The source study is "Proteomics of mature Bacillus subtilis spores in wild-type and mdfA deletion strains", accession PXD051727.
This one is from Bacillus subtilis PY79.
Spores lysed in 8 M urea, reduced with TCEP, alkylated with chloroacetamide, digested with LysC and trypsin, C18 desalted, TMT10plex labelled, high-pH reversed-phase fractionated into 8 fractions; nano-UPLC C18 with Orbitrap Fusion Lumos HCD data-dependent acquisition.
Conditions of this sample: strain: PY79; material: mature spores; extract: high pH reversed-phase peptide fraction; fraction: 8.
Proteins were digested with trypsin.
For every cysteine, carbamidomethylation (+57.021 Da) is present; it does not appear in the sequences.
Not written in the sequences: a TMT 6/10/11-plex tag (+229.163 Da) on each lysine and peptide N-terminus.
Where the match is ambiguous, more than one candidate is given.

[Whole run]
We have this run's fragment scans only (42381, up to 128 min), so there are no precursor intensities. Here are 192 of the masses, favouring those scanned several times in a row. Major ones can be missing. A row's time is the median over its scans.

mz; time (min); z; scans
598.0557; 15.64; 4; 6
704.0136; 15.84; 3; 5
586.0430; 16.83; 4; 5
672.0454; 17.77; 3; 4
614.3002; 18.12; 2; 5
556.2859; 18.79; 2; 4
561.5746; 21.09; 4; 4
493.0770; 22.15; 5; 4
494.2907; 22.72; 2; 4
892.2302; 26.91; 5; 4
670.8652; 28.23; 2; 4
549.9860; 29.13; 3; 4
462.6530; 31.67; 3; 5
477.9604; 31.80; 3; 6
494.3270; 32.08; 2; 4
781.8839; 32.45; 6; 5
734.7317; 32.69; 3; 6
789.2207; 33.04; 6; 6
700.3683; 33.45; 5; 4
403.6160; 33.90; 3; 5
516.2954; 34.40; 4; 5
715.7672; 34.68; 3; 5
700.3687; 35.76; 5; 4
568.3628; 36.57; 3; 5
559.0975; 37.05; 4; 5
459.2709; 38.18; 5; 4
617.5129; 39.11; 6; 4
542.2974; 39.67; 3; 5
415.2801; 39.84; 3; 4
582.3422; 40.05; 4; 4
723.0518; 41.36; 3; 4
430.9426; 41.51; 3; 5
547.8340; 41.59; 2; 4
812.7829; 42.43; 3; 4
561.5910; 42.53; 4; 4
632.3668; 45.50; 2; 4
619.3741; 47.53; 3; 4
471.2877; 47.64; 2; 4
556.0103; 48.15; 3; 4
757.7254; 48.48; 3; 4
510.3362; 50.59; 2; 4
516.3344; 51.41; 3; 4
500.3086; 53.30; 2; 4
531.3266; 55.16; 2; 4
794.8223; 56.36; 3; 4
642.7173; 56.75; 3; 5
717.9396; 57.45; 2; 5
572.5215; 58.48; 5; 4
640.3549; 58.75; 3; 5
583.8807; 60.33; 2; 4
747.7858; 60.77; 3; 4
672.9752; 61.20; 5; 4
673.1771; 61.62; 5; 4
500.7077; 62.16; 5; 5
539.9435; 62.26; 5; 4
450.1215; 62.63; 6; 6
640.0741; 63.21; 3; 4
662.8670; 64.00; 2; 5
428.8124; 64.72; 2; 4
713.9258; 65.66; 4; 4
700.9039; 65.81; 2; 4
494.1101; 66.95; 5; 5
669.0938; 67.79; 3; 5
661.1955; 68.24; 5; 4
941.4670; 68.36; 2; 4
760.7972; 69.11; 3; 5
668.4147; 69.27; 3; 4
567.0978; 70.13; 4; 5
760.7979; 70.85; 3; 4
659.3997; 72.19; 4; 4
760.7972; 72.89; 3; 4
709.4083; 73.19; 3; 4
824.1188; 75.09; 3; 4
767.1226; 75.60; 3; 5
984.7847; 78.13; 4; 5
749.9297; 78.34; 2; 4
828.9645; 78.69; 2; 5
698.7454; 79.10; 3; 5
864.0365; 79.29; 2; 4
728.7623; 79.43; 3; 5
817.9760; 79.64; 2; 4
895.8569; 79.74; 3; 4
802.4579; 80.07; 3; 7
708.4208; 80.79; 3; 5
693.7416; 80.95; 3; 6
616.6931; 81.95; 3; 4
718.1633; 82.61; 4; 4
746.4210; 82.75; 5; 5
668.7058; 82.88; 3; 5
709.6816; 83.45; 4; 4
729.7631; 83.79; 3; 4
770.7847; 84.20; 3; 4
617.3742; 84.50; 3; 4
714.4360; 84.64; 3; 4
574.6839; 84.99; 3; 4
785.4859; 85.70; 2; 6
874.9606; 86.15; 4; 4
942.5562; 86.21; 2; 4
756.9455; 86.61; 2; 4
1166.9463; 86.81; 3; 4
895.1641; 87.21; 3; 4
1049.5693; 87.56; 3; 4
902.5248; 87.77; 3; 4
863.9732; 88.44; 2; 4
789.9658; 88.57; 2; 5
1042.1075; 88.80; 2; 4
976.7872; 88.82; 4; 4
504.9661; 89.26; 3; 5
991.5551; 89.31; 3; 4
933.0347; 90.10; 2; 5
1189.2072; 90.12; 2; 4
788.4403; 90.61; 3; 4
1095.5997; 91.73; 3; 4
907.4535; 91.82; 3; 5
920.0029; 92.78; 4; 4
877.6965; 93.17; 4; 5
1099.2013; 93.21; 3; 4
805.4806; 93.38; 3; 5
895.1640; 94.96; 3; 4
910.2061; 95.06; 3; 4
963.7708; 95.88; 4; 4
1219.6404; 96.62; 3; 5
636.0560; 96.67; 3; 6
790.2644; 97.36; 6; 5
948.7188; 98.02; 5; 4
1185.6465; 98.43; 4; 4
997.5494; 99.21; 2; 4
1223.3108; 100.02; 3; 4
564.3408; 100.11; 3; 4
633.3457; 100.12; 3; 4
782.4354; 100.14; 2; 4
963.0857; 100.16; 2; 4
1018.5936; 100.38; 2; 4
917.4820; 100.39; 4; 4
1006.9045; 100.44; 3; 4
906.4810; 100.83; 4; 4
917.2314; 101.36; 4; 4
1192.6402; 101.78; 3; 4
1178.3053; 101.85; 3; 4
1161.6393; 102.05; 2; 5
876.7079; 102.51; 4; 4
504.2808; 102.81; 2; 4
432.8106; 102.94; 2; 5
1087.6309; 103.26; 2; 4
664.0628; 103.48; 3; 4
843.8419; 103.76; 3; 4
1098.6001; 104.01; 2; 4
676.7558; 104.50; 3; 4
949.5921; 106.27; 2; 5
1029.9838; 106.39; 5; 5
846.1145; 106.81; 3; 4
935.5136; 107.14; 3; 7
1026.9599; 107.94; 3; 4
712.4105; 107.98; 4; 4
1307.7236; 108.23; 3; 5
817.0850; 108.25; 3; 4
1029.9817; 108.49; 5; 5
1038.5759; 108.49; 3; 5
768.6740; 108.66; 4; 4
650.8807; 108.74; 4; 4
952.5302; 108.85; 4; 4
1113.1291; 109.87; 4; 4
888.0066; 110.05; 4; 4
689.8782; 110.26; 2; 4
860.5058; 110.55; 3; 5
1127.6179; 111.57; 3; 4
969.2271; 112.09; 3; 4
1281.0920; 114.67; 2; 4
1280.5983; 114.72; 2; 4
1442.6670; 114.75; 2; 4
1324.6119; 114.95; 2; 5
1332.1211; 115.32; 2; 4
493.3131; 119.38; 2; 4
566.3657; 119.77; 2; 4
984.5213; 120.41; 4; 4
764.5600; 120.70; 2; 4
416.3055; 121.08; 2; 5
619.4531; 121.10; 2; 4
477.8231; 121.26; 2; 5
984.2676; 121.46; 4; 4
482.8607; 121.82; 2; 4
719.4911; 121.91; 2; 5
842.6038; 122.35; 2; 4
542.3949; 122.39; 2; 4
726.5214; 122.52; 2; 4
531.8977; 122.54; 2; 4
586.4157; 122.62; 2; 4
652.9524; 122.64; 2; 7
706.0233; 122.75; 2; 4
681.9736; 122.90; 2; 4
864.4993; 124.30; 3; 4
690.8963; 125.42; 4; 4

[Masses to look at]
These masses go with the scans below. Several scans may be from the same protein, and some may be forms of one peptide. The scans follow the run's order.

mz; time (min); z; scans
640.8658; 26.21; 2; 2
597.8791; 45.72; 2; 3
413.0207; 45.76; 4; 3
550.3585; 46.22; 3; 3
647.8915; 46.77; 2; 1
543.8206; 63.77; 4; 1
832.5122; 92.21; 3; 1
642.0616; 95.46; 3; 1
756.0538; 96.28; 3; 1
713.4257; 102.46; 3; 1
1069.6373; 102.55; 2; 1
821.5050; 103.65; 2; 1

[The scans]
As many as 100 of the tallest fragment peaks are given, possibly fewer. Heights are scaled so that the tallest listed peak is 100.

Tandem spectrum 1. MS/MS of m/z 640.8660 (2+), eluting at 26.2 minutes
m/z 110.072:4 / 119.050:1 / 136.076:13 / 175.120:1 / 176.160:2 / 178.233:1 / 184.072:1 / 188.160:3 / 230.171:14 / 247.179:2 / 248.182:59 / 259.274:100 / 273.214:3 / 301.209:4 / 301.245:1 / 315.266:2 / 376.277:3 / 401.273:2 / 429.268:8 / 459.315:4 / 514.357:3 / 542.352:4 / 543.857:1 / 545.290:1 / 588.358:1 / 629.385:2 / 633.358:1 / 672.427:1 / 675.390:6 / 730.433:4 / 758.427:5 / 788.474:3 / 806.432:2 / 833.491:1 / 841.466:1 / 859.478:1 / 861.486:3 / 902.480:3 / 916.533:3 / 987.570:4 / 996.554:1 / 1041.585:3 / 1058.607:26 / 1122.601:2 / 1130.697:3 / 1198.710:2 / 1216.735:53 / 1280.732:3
Peptide matches:
  AQISEM[Oxidation]K | 90%
From: Phosphoglycerate kinase (pgk, P40924)
Peak annotations:
* 376.277 = y1
* 301.209 = b1
* 429.268 = b2
* 542.352 = b3
* 629.385 = b4
* 758.427 = b5
* 459.315 = y2-CH4SO
* 588.358 = y3-CH4SO
* 675.390 = y4-CH4SO
* 788.474 = y5-CH4SO
* 916.533 = y6-CH4SO
* 841.466 = b6-CH4SO
* 273.214 = a1
* 401.273 = a2
* 514.357 = a3
* 730.433 = a5
* 1280.732 = precursor
* 230.171 = intact tag

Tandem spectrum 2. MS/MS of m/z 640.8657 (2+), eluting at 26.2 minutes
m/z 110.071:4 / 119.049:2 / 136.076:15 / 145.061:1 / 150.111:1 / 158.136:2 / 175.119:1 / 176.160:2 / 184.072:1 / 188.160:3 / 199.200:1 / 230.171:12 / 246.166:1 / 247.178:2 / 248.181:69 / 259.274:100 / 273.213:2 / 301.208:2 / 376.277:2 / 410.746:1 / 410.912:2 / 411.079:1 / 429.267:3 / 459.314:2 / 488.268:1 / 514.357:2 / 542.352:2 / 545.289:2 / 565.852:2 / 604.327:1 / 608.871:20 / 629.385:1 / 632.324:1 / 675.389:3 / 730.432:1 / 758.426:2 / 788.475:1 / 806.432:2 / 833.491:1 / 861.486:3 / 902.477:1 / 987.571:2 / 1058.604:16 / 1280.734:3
Same precursor as scan 1 and at about the same time. Shared peaks include scan 1's b1, b2, b3, b4, b5 and y1.
Peptide matches:
  AQISEM[Oxidation]K | 90%
From: Phosphoglycerate kinase (pgk, P40924)
Peak annotations:
* 376.277 = y1
* 301.208 = b1
* 429.267 = b2
* 542.352 = b3
* 629.385 = b4
* 758.426 = b5
* 459.314 = y2-CH4SO
* 675.389 = y4-CH4SO
* 788.475 = y5-CH4SO
* 273.213 = a1
* 514.357 = a3
* 730.432 = a5
* 608.871 = precursor-CH4SO^2+
* 1280.734 = precursor
* 230.171 = intact tag

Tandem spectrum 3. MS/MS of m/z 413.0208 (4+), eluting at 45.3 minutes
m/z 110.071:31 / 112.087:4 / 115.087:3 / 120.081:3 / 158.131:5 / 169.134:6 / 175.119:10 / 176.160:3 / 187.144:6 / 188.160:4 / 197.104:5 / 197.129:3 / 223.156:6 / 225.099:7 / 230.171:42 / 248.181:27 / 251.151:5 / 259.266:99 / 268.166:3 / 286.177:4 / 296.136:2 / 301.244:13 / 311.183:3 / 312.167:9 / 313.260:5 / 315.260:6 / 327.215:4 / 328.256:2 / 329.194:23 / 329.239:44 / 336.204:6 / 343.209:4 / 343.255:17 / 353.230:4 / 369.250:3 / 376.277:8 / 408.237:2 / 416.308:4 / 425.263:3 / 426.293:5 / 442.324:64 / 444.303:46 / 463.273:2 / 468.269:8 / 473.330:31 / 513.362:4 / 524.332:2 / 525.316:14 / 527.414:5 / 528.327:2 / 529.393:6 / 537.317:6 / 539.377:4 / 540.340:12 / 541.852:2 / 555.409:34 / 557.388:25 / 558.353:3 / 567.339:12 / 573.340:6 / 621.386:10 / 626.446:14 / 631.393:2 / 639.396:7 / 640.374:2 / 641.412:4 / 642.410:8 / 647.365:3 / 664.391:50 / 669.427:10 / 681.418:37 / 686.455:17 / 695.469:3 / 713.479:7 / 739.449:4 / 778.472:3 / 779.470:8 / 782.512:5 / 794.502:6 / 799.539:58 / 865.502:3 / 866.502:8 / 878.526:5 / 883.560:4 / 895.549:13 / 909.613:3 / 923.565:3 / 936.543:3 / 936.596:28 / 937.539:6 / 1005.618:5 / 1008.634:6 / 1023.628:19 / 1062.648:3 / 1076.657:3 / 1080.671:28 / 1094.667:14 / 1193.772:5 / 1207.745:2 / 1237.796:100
Peptide matches:
  VLLASHLGRPK | 99%
From: Phosphoglycerate kinase (pgk, P40924)
Peak annotations:
* 376.277 = y1
* 473.330 = y2
* 686.455 = y4
* 799.539 = y5
* 936.596 = y6
* 1023.628 = y7
* 1094.667 = y8
* 1207.745 = y9
* 329.239 = b1
* 442.324 = b2
* 555.409 = b3
* 626.446 = b4
* 713.479 = b5
* 669.427 = y4-NH3
* 782.512 = y5-NH3
* 1005.618 = y7-H2O
* 1076.657 = y8-H2O
* 695.469 = b5-H2O
* 301.244 = a1
* 527.414 = a3
* 296.136 = int. ASH
* 311.183 = int. GRP
* 327.215 = int. LGR
* 110.071 = imm(H)
* 112.087 = imm(R-NH3)
* 230.171 = intact tag

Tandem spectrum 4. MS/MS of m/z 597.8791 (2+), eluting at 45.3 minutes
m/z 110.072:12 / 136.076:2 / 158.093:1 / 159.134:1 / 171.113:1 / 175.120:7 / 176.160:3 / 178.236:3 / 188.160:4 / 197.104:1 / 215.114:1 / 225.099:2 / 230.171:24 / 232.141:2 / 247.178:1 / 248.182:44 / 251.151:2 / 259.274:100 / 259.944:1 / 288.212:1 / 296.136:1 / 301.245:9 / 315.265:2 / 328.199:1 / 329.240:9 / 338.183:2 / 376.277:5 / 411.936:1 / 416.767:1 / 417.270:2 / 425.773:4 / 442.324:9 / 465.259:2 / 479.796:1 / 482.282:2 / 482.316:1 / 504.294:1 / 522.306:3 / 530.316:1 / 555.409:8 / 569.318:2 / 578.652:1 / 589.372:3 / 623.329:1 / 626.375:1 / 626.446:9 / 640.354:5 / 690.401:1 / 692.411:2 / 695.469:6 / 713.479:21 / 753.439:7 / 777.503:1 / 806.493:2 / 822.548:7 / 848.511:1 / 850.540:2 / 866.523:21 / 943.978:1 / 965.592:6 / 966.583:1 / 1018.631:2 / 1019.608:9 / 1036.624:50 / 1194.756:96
Compared with scan 3, the neutral mass is about 454.31 Da lighter. Shared peaks include that scan's b1, b2, b3, b4 and b5. Moved by the same mass: that scan's y4 to 232.141 (y2 here), y6 to 482.282 (y4 here), y7 to 569.318 (y5 here), y8 to 640.354 (y6 here), y9 to 753.439 (y7 here).
Peptide matches:
  VLLASHLGR | 99%
From: Phosphoglycerate kinase (pgk, P40924)
Peak annotations:
* 175.120 = y1
* 232.141 = y2
* 482.282 = y4
* 569.318 = y5
* 640.354 = y6
* 753.439 = y7
* 866.523 = y8
* 329.240 = b1
* 442.324 = b2
* 555.409 = b3
* 626.446 = b4
* 713.479 = b5
* 850.540 = b6
* 425.773 = b6^2+
* 482.316 = b7^2+
* 158.093 = y1-NH3
* 215.114 = y2-NH3
* 328.199 = y3-NH3
* 465.259 = y4-NH3
* 623.329 = y6-NH3
* 848.511 = y8-H2O
* 695.469 = b5-H2O
* 416.767 = b6-H2O^2+
* 301.245 = a1
* 822.548 = a6
* 589.372 = precursor-NH3^2+
* 1194.756 = precursor
* 296.136 = int. ASH
* 338.183 = int. SHL
* 110.072 = imm(H)
* 230.171 = intact tag

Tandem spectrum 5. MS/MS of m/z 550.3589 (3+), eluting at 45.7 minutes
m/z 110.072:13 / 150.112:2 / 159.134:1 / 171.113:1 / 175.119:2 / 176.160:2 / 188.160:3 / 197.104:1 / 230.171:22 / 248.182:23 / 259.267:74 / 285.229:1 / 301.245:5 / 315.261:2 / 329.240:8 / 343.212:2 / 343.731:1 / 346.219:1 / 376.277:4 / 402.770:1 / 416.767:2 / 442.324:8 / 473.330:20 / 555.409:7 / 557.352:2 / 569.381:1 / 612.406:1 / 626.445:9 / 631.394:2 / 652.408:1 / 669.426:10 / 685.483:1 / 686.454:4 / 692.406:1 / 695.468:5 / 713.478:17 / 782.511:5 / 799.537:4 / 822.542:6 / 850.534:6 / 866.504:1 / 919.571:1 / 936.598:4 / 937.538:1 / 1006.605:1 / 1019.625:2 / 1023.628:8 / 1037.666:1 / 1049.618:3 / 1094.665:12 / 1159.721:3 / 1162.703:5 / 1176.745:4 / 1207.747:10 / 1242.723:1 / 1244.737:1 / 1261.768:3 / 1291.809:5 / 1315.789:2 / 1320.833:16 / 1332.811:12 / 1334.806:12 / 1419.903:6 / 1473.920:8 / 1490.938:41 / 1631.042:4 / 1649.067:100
The same neutral mass as scan 3, in a different charge state and at about the same time. The peaks in common include scan 3's y1, y2, y4, y5, y6, y7, y8 and y9.
Peptide matches:
  VLLASHLGRPK | 99%
From: Phosphoglycerate kinase (pgk, P40924)
Peak annotations:
* 376.277 = y1
* 473.330 = y2
* 686.454 = y4
* 343.731 = y4^2+
* 799.537 = y5
* 936.598 = y6
* 1023.628 = y7
* 1094.665 = y8
* 1207.747 = y9
* 1320.833 = y10
* 329.240 = b1
* 442.324 = b2
* 555.409 = b3
* 626.445 = b4
* 713.478 = b5
* 850.534 = b6
* 1176.745 = b9
* 612.406 = y3-NH3
* 669.426 = y4-NH3
* 782.511 = y5-NH3
* 919.571 = y6-NH3
* 1006.605 = y7-NH3
* 652.408 = y10-NH3^2+
* 695.468 = b5-H2O
* 416.767 = b6-H2O^2+
* 1159.721 = b9-NH3
* 301.245 = a1
* 685.483 = a5
* 822.542 = a6
* 1649.067 = precursor
* 110.072 = imm(H)
* 230.171 = intact tag

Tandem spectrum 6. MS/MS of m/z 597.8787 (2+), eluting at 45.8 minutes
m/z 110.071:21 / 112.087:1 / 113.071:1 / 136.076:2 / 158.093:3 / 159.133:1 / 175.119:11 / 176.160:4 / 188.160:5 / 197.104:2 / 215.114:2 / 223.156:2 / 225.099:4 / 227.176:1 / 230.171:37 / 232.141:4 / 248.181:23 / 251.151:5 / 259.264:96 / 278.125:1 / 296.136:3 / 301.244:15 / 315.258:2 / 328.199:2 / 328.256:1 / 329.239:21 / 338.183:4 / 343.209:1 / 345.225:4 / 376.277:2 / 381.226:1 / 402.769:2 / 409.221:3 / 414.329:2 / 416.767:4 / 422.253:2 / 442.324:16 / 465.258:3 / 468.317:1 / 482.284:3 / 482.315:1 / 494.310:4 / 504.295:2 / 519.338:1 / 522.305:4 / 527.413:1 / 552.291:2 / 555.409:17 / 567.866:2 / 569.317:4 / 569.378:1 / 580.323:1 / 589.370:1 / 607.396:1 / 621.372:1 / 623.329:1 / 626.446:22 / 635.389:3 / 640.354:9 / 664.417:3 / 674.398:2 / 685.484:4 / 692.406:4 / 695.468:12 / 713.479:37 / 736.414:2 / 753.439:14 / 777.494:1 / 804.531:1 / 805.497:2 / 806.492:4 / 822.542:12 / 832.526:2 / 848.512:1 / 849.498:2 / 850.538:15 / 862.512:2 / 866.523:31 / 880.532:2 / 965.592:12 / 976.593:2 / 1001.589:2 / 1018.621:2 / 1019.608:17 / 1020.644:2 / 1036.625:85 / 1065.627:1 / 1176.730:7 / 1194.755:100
The same precursor as scan 4. The peaks in common include scan 4's b7^2+, y1, y2, y4, y5, y6, y7 and y8.
Peptide matches:
  VLLASHLGR | 99%
From: Phosphoglycerate kinase (pgk, P40924)
Peak annotations:
* 175.119 = y1
* 232.141 = y2
* 345.225 = y3
* 482.284 = y4
* 569.317 = y5
* 640.354 = y6
* 753.439 = y7
* 866.523 = y8
* 329.239 = b1
* 442.324 = b2
* 555.409 = b3
* 626.446 = b4
* 713.479 = b5
* 850.538 = b6
* 482.315 = b7^2+
* 1020.644 = b8
* 158.093 = y1-NH3
* 215.114 = y2-NH3
* 328.199 = y3-NH3
* 465.258 = y4-NH3
* 552.291 = y5-NH3
* 623.329 = y6-NH3
* 736.414 = y7-NH3
* 848.512 = y8-H2O
* 849.498 = y8-NH3
* 695.468 = b5-H2O
* 832.526 = b6-H2O
* 416.767 = b6-H2O^2+
* 301.244 = a1
* 414.329 = a2
* 527.413 = a3
* 685.484 = a5
* 822.542 = a6
* 589.370 = precursor-NH3^2+
* 1194.755 = precursor
* 278.125 = int. ASH-H2O
* 296.136 = int. ASH
* 338.183 = int. SHL
* 409.221 = int. LASH
* 110.071 = imm(H)
* 112.087 = imm(R-NH3)
* 230.171 = intact tag

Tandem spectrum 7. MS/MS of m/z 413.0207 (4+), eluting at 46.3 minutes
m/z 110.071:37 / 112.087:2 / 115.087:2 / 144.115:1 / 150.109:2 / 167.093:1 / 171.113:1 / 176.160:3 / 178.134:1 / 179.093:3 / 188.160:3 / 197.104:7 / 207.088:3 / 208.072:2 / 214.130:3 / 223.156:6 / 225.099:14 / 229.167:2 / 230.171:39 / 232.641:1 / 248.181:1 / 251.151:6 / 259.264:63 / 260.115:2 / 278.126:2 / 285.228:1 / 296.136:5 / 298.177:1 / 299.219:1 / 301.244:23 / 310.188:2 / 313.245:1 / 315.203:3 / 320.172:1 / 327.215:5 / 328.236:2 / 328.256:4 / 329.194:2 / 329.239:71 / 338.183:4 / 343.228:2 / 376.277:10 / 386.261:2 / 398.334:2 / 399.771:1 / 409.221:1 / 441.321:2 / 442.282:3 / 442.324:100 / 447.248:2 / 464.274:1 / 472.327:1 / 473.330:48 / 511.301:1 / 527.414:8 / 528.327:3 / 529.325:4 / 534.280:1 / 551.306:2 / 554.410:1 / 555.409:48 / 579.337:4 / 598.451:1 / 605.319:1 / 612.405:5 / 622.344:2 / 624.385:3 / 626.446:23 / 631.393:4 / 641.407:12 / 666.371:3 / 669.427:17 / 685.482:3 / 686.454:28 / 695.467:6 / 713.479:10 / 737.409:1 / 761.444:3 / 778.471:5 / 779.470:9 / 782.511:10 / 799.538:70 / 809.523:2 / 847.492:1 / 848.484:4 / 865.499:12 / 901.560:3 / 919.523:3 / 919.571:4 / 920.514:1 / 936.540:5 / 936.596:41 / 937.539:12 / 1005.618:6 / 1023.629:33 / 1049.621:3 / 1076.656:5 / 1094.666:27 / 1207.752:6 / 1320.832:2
The same precursor as scan 3. The peaks in common include that scan's y1, y2, y4, y5, y6, y7, y8 and y9.
Peptide matches:
  VLLASHLGRPK | 99%
From: Phosphoglycerate kinase (pgk, P40924)
Peak annotations:
* 376.277 = y1
* 473.330 = y2
* 686.454 = y4
* 799.538 = y5
* 936.596 = y6
* 1023.629 = y7
* 1094.666 = y8
* 1207.752 = y9
* 1320.832 = y10
* 329.239 = b1
* 442.324 = b2
* 555.409 = b3
* 626.446 = b4
* 713.479 = b5
* 612.405 = y3-NH3
* 669.427 = y4-NH3
* 782.511 = y5-NH3
* 919.571 = y6-NH3
* 1005.618 = y7-H2O
* 1076.656 = y8-H2O
* 695.467 = b5-H2O
* 301.244 = a1
* 527.414 = a3
* 598.451 = a4
* 685.482 = a5
* 171.113 = int. LG
* 197.104 = int. SH-CO
* 207.088 = int. SH-H2O
* 214.130 = int. GR
* 223.156 = int. HL-CO
* 225.099 = int. SH
* 251.151 = int. HL
* 278.126 = int. ASH-H2O
* 296.136 = int. ASH
* 320.172 = int. SHL-H2O
* 327.215 = int. LGR
* 338.183 = int. SHL
* 409.221 = int. LASH
* 464.274 = int. HLGR
* 110.071 = imm(H)
* 112.087 = imm(R-NH3)
* 230.171 = intact tag

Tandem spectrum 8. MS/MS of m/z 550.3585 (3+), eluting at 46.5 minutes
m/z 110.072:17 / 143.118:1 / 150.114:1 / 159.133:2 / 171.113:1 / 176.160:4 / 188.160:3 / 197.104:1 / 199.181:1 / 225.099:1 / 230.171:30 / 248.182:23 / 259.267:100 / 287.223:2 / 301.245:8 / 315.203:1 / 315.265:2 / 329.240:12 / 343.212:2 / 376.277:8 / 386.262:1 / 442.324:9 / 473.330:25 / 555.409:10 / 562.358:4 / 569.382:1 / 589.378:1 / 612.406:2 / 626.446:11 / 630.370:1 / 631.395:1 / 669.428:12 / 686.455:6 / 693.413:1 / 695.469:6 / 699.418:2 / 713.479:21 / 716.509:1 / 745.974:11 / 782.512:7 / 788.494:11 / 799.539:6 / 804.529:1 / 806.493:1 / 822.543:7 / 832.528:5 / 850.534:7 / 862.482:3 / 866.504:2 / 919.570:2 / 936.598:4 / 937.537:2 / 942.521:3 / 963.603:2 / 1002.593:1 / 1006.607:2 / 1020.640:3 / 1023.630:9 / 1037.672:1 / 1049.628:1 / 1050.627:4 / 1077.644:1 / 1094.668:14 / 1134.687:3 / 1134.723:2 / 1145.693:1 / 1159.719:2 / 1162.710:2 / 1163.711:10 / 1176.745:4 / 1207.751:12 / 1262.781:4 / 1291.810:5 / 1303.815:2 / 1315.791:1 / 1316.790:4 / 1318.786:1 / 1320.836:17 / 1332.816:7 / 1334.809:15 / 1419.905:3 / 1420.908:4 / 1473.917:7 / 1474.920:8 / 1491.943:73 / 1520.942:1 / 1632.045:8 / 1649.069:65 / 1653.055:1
The same neutral mass as scan 7, at another charge and at about the same time. Recurring here: that scan's y2, y4, y5, y6, y7, y8, y9 and y10.
Peptide matches:
  VLLASHLGRPK | 99%
From: Phosphoglycerate kinase (pgk, P40924)
Peak annotations:
* 376.277 = y1
* 473.330 = y2
* 686.455 = y4
* 799.539 = y5
* 936.598 = y6
* 1023.630 = y7
* 1094.668 = y8
* 1207.751 = y9
* 1320.836 = y10
* 329.240 = b1
* 442.324 = b2
* 555.409 = b3
* 626.446 = b4
* 713.479 = b5
* 850.534 = b6
* 1020.640 = b8
* 1176.745 = b9
* 612.406 = y3-NH3
* 669.428 = y4-NH3
* 782.512 = y5-NH3
* 919.570 = y6-NH3
* 1006.607 = y7-NH3
* 1077.644 = y8-NH3
* 1303.815 = y10-NH3
* 695.469 = b5-H2O
* 832.528 = b6-H2O
* 1159.719 = b9-NH3
* 301.245 = a1
* 822.543 = a6
* 1649.069 = precursor
* 110.072 = imm(H)
* 230.171 = intact tag

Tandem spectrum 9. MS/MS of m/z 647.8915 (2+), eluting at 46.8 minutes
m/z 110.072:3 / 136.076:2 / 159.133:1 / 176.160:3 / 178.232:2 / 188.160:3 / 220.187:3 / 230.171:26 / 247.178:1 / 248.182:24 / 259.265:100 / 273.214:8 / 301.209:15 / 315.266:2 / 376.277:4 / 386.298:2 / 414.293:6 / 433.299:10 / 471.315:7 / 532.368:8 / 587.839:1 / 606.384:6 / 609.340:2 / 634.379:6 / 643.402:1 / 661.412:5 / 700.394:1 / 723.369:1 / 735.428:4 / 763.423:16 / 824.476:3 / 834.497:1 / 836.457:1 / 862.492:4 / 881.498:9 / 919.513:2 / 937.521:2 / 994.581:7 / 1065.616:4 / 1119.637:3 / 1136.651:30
Peptide matches:
  ALGYEVGK | 99%
From: Phosphoglycerate kinase (pgk, P40924)
Peak annotations:
* 376.277 = y1
* 433.299 = y2
* 532.368 = y3
* 661.412 = y4
* 824.476 = y5
* 881.498 = y6
* 994.581 = y7
* 301.209 = b1
* 414.293 = b2
* 471.315 = b3
* 634.379 = b4
* 763.423 = b5
* 862.492 = b6
* 919.513 = b7
* 643.402 = y4-H2O
* 273.214 = a1
* 386.298 = a2
* 606.384 = a4
* 735.428 = a5
* 834.497 = a6
* 136.076 = imm(Y)
* 230.171 = intact tag

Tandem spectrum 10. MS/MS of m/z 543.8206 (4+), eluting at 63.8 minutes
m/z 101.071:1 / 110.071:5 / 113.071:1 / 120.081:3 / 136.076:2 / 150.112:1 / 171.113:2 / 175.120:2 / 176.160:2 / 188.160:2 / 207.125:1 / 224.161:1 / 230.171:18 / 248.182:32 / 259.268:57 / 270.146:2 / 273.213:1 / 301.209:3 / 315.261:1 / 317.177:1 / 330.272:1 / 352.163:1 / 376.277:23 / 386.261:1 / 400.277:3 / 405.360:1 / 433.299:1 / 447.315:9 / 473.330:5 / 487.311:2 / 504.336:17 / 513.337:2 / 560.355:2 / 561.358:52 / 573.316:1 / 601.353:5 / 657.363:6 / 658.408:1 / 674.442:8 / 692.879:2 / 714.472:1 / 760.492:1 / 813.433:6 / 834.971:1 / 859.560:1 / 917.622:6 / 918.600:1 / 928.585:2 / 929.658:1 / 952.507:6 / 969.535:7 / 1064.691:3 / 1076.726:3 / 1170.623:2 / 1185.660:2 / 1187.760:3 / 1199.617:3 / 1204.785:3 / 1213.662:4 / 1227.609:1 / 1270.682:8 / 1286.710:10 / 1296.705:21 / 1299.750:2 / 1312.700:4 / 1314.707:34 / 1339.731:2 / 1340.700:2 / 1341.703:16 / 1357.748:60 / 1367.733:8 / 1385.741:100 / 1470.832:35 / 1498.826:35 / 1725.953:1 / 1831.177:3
Peptide matches:
  AVSNPDRPFTAIIGGAK | 99%
From: Phosphoglycerate kinase (pgk, P40924)
Peak annotations:
* 376.277 = y1
* 447.315 = y2
* 224.161 = y2^2+
* 504.336 = y3
* 561.358 = y4
* 674.442 = y5
* 301.209 = b1
* 400.277 = b2
* 487.311 = b3
* 601.353 = b4
* 813.433 = b6
* 969.535 = b7
* 1213.662 = b9
* 1314.707 = b10
* 1385.741 = b11
* 1498.826 = b12
* 834.971 = b14^2+
* 1725.953 = b15
* 952.507 = b7-NH3
* 1296.705 = b10-H2O
* 1367.733 = b11-H2O
* 273.213 = a1
* 1185.660 = a9
* 1286.710 = a10
* 1357.748 = a11
* 1470.832 = a12
* 171.113 = int. IG
* 120.081 = imm(F)
* 230.171 = intact tag

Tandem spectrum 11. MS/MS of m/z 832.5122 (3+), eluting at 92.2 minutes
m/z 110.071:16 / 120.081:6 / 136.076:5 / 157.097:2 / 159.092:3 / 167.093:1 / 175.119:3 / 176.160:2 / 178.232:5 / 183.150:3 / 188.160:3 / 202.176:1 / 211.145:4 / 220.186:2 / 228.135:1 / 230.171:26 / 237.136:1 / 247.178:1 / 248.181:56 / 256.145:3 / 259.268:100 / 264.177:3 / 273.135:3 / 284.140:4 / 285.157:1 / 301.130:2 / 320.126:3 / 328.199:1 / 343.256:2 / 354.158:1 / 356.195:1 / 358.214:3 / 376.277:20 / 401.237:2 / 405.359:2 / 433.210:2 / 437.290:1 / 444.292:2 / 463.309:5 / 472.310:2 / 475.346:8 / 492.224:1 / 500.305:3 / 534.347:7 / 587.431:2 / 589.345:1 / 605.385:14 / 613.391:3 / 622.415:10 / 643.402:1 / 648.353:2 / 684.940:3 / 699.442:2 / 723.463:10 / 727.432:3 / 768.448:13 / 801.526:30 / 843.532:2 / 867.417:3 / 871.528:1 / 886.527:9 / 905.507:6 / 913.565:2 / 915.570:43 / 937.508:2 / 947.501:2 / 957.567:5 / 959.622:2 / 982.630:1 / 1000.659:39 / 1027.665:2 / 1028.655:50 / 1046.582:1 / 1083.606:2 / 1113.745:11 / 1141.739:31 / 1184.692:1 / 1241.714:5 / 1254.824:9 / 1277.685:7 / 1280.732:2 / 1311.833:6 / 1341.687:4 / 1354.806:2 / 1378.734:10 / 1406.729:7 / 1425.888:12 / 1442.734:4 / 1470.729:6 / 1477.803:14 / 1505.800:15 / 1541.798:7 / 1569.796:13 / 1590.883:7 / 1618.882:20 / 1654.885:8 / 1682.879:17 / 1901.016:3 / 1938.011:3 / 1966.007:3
Peptide matches:
  KVDNLIIGGGLAYTFVK | 99%
From: Phosphoglycerate kinase (pgk, P40924)
Peak annotations:
* 376.277 = y1
* 475.346 = y2
* 622.415 = y3
* 723.463 = y4
* 886.527 = y5
* 957.567 = y6
* 1184.692 = y9
* 1241.714 = y10
* 1354.806 = y11
* 587.431 = b1
* 801.526 = b3
* 915.570 = b4
* 1028.655 = b5
* 1141.739 = b6
* 1254.824 = b7
* 1311.833 = b8
* 684.940 = b9^2+
* 1425.888 = b10
* 605.385 = y3-NH3
* 1000.659 = a5
* 1113.745 = a6
* 228.135 = int. IGG
* 285.157 = int. IGGG
* 120.081 = imm(F)
* 136.076 = imm(Y)
* 230.171 = intact tag

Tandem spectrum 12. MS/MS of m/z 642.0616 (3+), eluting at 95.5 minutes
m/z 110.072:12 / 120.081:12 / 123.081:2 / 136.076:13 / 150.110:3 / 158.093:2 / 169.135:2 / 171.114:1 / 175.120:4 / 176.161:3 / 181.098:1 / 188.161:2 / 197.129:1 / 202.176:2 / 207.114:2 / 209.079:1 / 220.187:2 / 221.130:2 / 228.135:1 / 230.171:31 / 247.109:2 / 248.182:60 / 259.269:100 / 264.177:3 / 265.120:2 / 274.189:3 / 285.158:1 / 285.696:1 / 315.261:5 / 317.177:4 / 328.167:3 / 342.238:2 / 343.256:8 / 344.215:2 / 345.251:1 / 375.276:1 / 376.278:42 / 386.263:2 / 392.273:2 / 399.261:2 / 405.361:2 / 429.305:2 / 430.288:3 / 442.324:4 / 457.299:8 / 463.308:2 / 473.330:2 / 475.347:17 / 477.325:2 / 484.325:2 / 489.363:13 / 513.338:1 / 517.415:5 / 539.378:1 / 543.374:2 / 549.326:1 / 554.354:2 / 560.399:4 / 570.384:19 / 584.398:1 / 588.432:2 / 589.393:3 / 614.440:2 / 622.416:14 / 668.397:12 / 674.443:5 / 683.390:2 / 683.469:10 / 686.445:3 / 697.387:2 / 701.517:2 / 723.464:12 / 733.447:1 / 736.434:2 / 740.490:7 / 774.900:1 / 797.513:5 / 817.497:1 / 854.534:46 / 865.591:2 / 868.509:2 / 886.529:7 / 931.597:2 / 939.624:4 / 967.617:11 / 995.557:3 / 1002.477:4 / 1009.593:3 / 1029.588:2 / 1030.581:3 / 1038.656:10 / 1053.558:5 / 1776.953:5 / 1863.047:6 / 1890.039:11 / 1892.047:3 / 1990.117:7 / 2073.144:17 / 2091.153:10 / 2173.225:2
Compared with scan 11, this peptide measures about 571.35 Da lighter. The peaks in common include scan 11's y1, y2, y3, y4 and y5. Moved by the same mass: scan 11's b4 to 344.215 (b1 here), b5 to 457.299 (b2 here), b6 to 570.384 (b3 here), b7 to 683.469 (b4 here), b8 to 740.490 (b5 here).
Peptide matches:
  NLIIGGGLAYTFVK | 99%
From: Phosphoglycerate kinase (pgk, P40924)
Peak annotations:
* 376.278 = y1
* 475.347 = y2
* 622.416 = y3
* 723.464 = y4
* 886.529 = y5
* 344.215 = b1
* 457.299 = b2
* 570.384 = b3
* 683.469 = b4
* 740.490 = b5
* 797.513 = b6
* 854.534 = b7
* 967.617 = b8
* 1038.656 = b9
* 429.305 = a2
* 939.624 = a8
* 228.135 = int. IGG
* 285.158 = int. IGGG
* 120.081 = imm(F)
* 136.076 = imm(Y)
* 230.171 = intact tag

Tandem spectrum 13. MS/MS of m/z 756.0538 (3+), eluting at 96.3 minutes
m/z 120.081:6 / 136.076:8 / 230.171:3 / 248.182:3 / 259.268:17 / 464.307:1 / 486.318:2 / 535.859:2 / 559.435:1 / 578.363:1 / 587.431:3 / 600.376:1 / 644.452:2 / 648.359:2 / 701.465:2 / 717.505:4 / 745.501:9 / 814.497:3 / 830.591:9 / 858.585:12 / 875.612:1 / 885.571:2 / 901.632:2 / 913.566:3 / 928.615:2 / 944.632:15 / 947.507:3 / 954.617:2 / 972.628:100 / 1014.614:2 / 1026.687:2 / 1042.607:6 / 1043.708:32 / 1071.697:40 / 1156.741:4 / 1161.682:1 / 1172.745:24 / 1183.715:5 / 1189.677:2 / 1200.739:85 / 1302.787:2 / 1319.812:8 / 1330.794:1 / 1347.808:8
Peptide matches:
  AFAELADVYVNDAFGAAHR | 60%
From: Phosphoglycerate kinase (pgk, P40924), if the peptide is right
Peak annotations:
* 648.359 = b4
* 947.507 = b7
* 120.081 = imm(F)
* 136.076 = imm(Y)
* 230.171 = intact tag

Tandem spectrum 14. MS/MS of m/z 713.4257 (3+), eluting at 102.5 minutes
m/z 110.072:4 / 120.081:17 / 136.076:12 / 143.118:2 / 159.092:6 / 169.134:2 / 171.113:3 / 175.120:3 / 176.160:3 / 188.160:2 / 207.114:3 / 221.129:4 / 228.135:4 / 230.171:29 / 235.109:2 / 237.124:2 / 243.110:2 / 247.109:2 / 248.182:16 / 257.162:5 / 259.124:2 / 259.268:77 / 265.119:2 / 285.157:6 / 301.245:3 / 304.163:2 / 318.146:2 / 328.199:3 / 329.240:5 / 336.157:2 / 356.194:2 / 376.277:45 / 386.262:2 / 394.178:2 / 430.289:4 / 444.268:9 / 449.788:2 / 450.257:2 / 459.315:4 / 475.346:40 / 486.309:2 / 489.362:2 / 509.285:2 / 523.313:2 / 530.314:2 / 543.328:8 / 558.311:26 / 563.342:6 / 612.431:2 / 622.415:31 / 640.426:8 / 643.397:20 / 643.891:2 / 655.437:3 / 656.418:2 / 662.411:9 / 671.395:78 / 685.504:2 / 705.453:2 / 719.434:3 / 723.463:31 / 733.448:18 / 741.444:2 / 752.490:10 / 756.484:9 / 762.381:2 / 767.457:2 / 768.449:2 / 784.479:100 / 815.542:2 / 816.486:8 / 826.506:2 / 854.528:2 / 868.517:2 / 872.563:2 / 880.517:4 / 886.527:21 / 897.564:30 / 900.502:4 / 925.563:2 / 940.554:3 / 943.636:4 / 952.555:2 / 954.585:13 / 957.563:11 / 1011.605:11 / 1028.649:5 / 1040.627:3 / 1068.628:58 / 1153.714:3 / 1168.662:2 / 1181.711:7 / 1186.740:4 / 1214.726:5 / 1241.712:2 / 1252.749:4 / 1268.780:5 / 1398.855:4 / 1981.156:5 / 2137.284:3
Against scan 12, this peptide measures about 214.09 Da heavier. Shared peaks include that scan's y1, y2, y3, y4 and y5. Shifted by that mass: scan 12's b1 to 558.311 (b3 here), b2 to 671.395 (b4 here), b3 to 784.479 (b5 here), b4 to 897.564 (b6 here), b5 to 954.585 (b7 here).
Peptide matches:
  VDNLIIGGGLAYTFVK | 99%
From: Phosphoglycerate kinase (pgk, P40924)
Peak annotations:
* 376.277 = y1
* 475.346 = y2
* 622.415 = y3
* 723.463 = y4
* 886.527 = y5
* 957.563 = y6
* 1241.712 = y10
* 329.240 = b1
* 444.268 = b2
* 558.311 = b3
* 671.395 = b4
* 784.479 = b5
* 897.564 = b6
* 954.585 = b7
* 1011.605 = b8
* 1068.628 = b9
* 1181.711 = b10
* 1252.749 = b11
* 705.453 = y4-H2O
* 868.517 = y5-H2O
* 767.457 = b5-NH3
* 301.245 = a1
* 530.314 = a3
* 643.397 = a4
* 756.484 = a5
* 1040.627 = a9
* 1153.714 = a10
* 143.118 = int. IG-CO
* 171.113 = int. IG
* 207.114 = int. AY-CO
* 228.135 = int. NL
* 235.109 = int. AY
* 237.124 = int. YT-CO
* 247.109 = int. YT-H2O
* 265.119 = int. YT
* 285.157 = int. IGGG
* 318.146 = int. AYT-H2O
* 336.157 = int. AYT
* 120.081 = imm(F)
* 136.076 = imm(Y)
* 230.171 = intact tag
Probably co-isolated: YGLVAFASSLDQIGPITR (3+), giving y1 175.120, b2 450.257, y5 543.328, b3 563.342, b4 662.411, b5 733.448, b6 880.517

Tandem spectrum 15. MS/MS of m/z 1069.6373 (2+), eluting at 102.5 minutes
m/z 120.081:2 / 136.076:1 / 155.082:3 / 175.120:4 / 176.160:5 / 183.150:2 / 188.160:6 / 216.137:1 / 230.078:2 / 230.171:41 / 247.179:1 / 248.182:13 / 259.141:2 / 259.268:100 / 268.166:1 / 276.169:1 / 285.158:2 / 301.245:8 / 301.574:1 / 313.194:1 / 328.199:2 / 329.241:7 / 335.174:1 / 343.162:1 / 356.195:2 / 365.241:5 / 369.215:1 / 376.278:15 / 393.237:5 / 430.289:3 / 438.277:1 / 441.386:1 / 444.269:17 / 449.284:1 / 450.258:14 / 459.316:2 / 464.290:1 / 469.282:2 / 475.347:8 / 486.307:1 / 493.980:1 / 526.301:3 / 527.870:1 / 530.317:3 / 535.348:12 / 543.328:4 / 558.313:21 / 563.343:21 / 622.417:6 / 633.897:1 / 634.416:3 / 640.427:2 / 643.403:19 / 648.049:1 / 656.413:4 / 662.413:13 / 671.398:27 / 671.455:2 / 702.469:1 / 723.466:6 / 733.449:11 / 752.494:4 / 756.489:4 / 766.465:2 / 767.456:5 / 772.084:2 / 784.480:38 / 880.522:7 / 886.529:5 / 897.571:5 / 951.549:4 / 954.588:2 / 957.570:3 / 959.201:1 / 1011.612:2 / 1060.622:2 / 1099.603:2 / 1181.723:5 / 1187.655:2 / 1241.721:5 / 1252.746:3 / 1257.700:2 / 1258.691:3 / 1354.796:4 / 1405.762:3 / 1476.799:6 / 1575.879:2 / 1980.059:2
Same neutral mass as scan 14, in a different charge state and at about the same time. Recurring here: scan 14's b11, y1, y2, y3, y4, y5, y6 and y10.
Peptide matches:
  VDNLIIGGGLAYTFVK | 99%
From: Phosphoglycerate kinase (pgk, P40924)
Peak annotations:
* 376.278 = y1
* 475.347 = y2
* 622.417 = y3
* 723.466 = y4
* 886.529 = y5
* 957.570 = y6
* 1241.721 = y10
* 1354.796 = y11
* 329.241 = b1
* 444.269 = b2
* 558.313 = b3
* 671.398 = b4
* 784.480 = b5
* 897.571 = b6
* 954.588 = b7
* 1011.612 = b8
* 1181.723 = b10
* 1252.746 = b11
* 766.465 = b5-H2O
* 767.456 = b5-NH3
* 301.245 = a1
* 530.317 = a3
* 643.403 = a4
* 756.489 = a5
* 285.158 = int. IGGG
* 343.162 = int. DNL
* 120.081 = imm(F)
* 136.076 = imm(Y)
* 230.171 = intact tag
Probably co-isolated: YGLVAFASSLDQIGPITR (2+), giving y1 175.120, y2 276.169, b2 450.258, y4 486.307, y5 543.328, b3 563.343, y6 656.413, b4 662.413, b5 733.449, b6 880.522

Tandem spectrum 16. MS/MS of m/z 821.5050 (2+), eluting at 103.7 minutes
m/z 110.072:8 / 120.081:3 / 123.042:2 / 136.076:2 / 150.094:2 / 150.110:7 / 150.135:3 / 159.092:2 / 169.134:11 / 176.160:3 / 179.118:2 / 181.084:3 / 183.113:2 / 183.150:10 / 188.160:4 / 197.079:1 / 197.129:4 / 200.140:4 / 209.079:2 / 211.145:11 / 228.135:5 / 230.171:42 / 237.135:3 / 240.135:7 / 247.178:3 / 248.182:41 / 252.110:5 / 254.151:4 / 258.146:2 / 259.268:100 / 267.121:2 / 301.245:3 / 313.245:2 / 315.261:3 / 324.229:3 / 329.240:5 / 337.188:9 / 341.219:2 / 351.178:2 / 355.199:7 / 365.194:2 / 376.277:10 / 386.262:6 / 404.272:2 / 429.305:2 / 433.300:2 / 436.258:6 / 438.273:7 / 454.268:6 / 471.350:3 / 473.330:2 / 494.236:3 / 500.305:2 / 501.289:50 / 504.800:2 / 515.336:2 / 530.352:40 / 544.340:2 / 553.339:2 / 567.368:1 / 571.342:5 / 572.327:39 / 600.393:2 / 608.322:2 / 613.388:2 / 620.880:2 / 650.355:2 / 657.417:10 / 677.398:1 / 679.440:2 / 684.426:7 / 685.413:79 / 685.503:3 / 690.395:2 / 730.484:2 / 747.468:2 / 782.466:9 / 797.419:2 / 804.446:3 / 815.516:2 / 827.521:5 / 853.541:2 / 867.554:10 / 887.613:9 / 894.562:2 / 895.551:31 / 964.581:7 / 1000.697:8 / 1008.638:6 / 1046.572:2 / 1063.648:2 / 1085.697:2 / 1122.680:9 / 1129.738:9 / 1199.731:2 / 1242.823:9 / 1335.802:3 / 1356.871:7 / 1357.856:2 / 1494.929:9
Peptide matches: unassigned

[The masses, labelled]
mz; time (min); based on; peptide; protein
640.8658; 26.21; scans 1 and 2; AQISEM[Oxidation]K; pgk
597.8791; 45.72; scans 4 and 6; VLLASHLGR; pgk
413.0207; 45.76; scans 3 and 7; VLLASHLGRPK; pgk
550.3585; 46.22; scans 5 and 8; VLLASHLGRPK; pgk
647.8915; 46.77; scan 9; ALGYEVGK; pgk
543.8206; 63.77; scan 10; AVSNPDRPFTAIIGGAK; pgk
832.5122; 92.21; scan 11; KVDNLIIGGGLAYTFVK; pgk
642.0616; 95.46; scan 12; NLIIGGGLAYTFVK; pgk
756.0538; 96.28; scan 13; AFAELADVYVNDAFGAAHR (uncertain); pgk, if the peptide is right
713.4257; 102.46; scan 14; VDNLIIGGGLAYTFVK; pgk
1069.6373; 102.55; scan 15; VDNLIIGGGLAYTFVK; pgk
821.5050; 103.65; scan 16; unknown; -

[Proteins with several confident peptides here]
- Scans 1, 2, 3, 4, 5, 6, 7, 8, 9, 10, 11, 12, 14 and 15: 8 peptides of Phosphoglycerate kinase (pgk, P40924). These scans cover residues 54-64, 101-107, 181-197 and 211-235 of its 394 residues. Scan 13 may belong here too.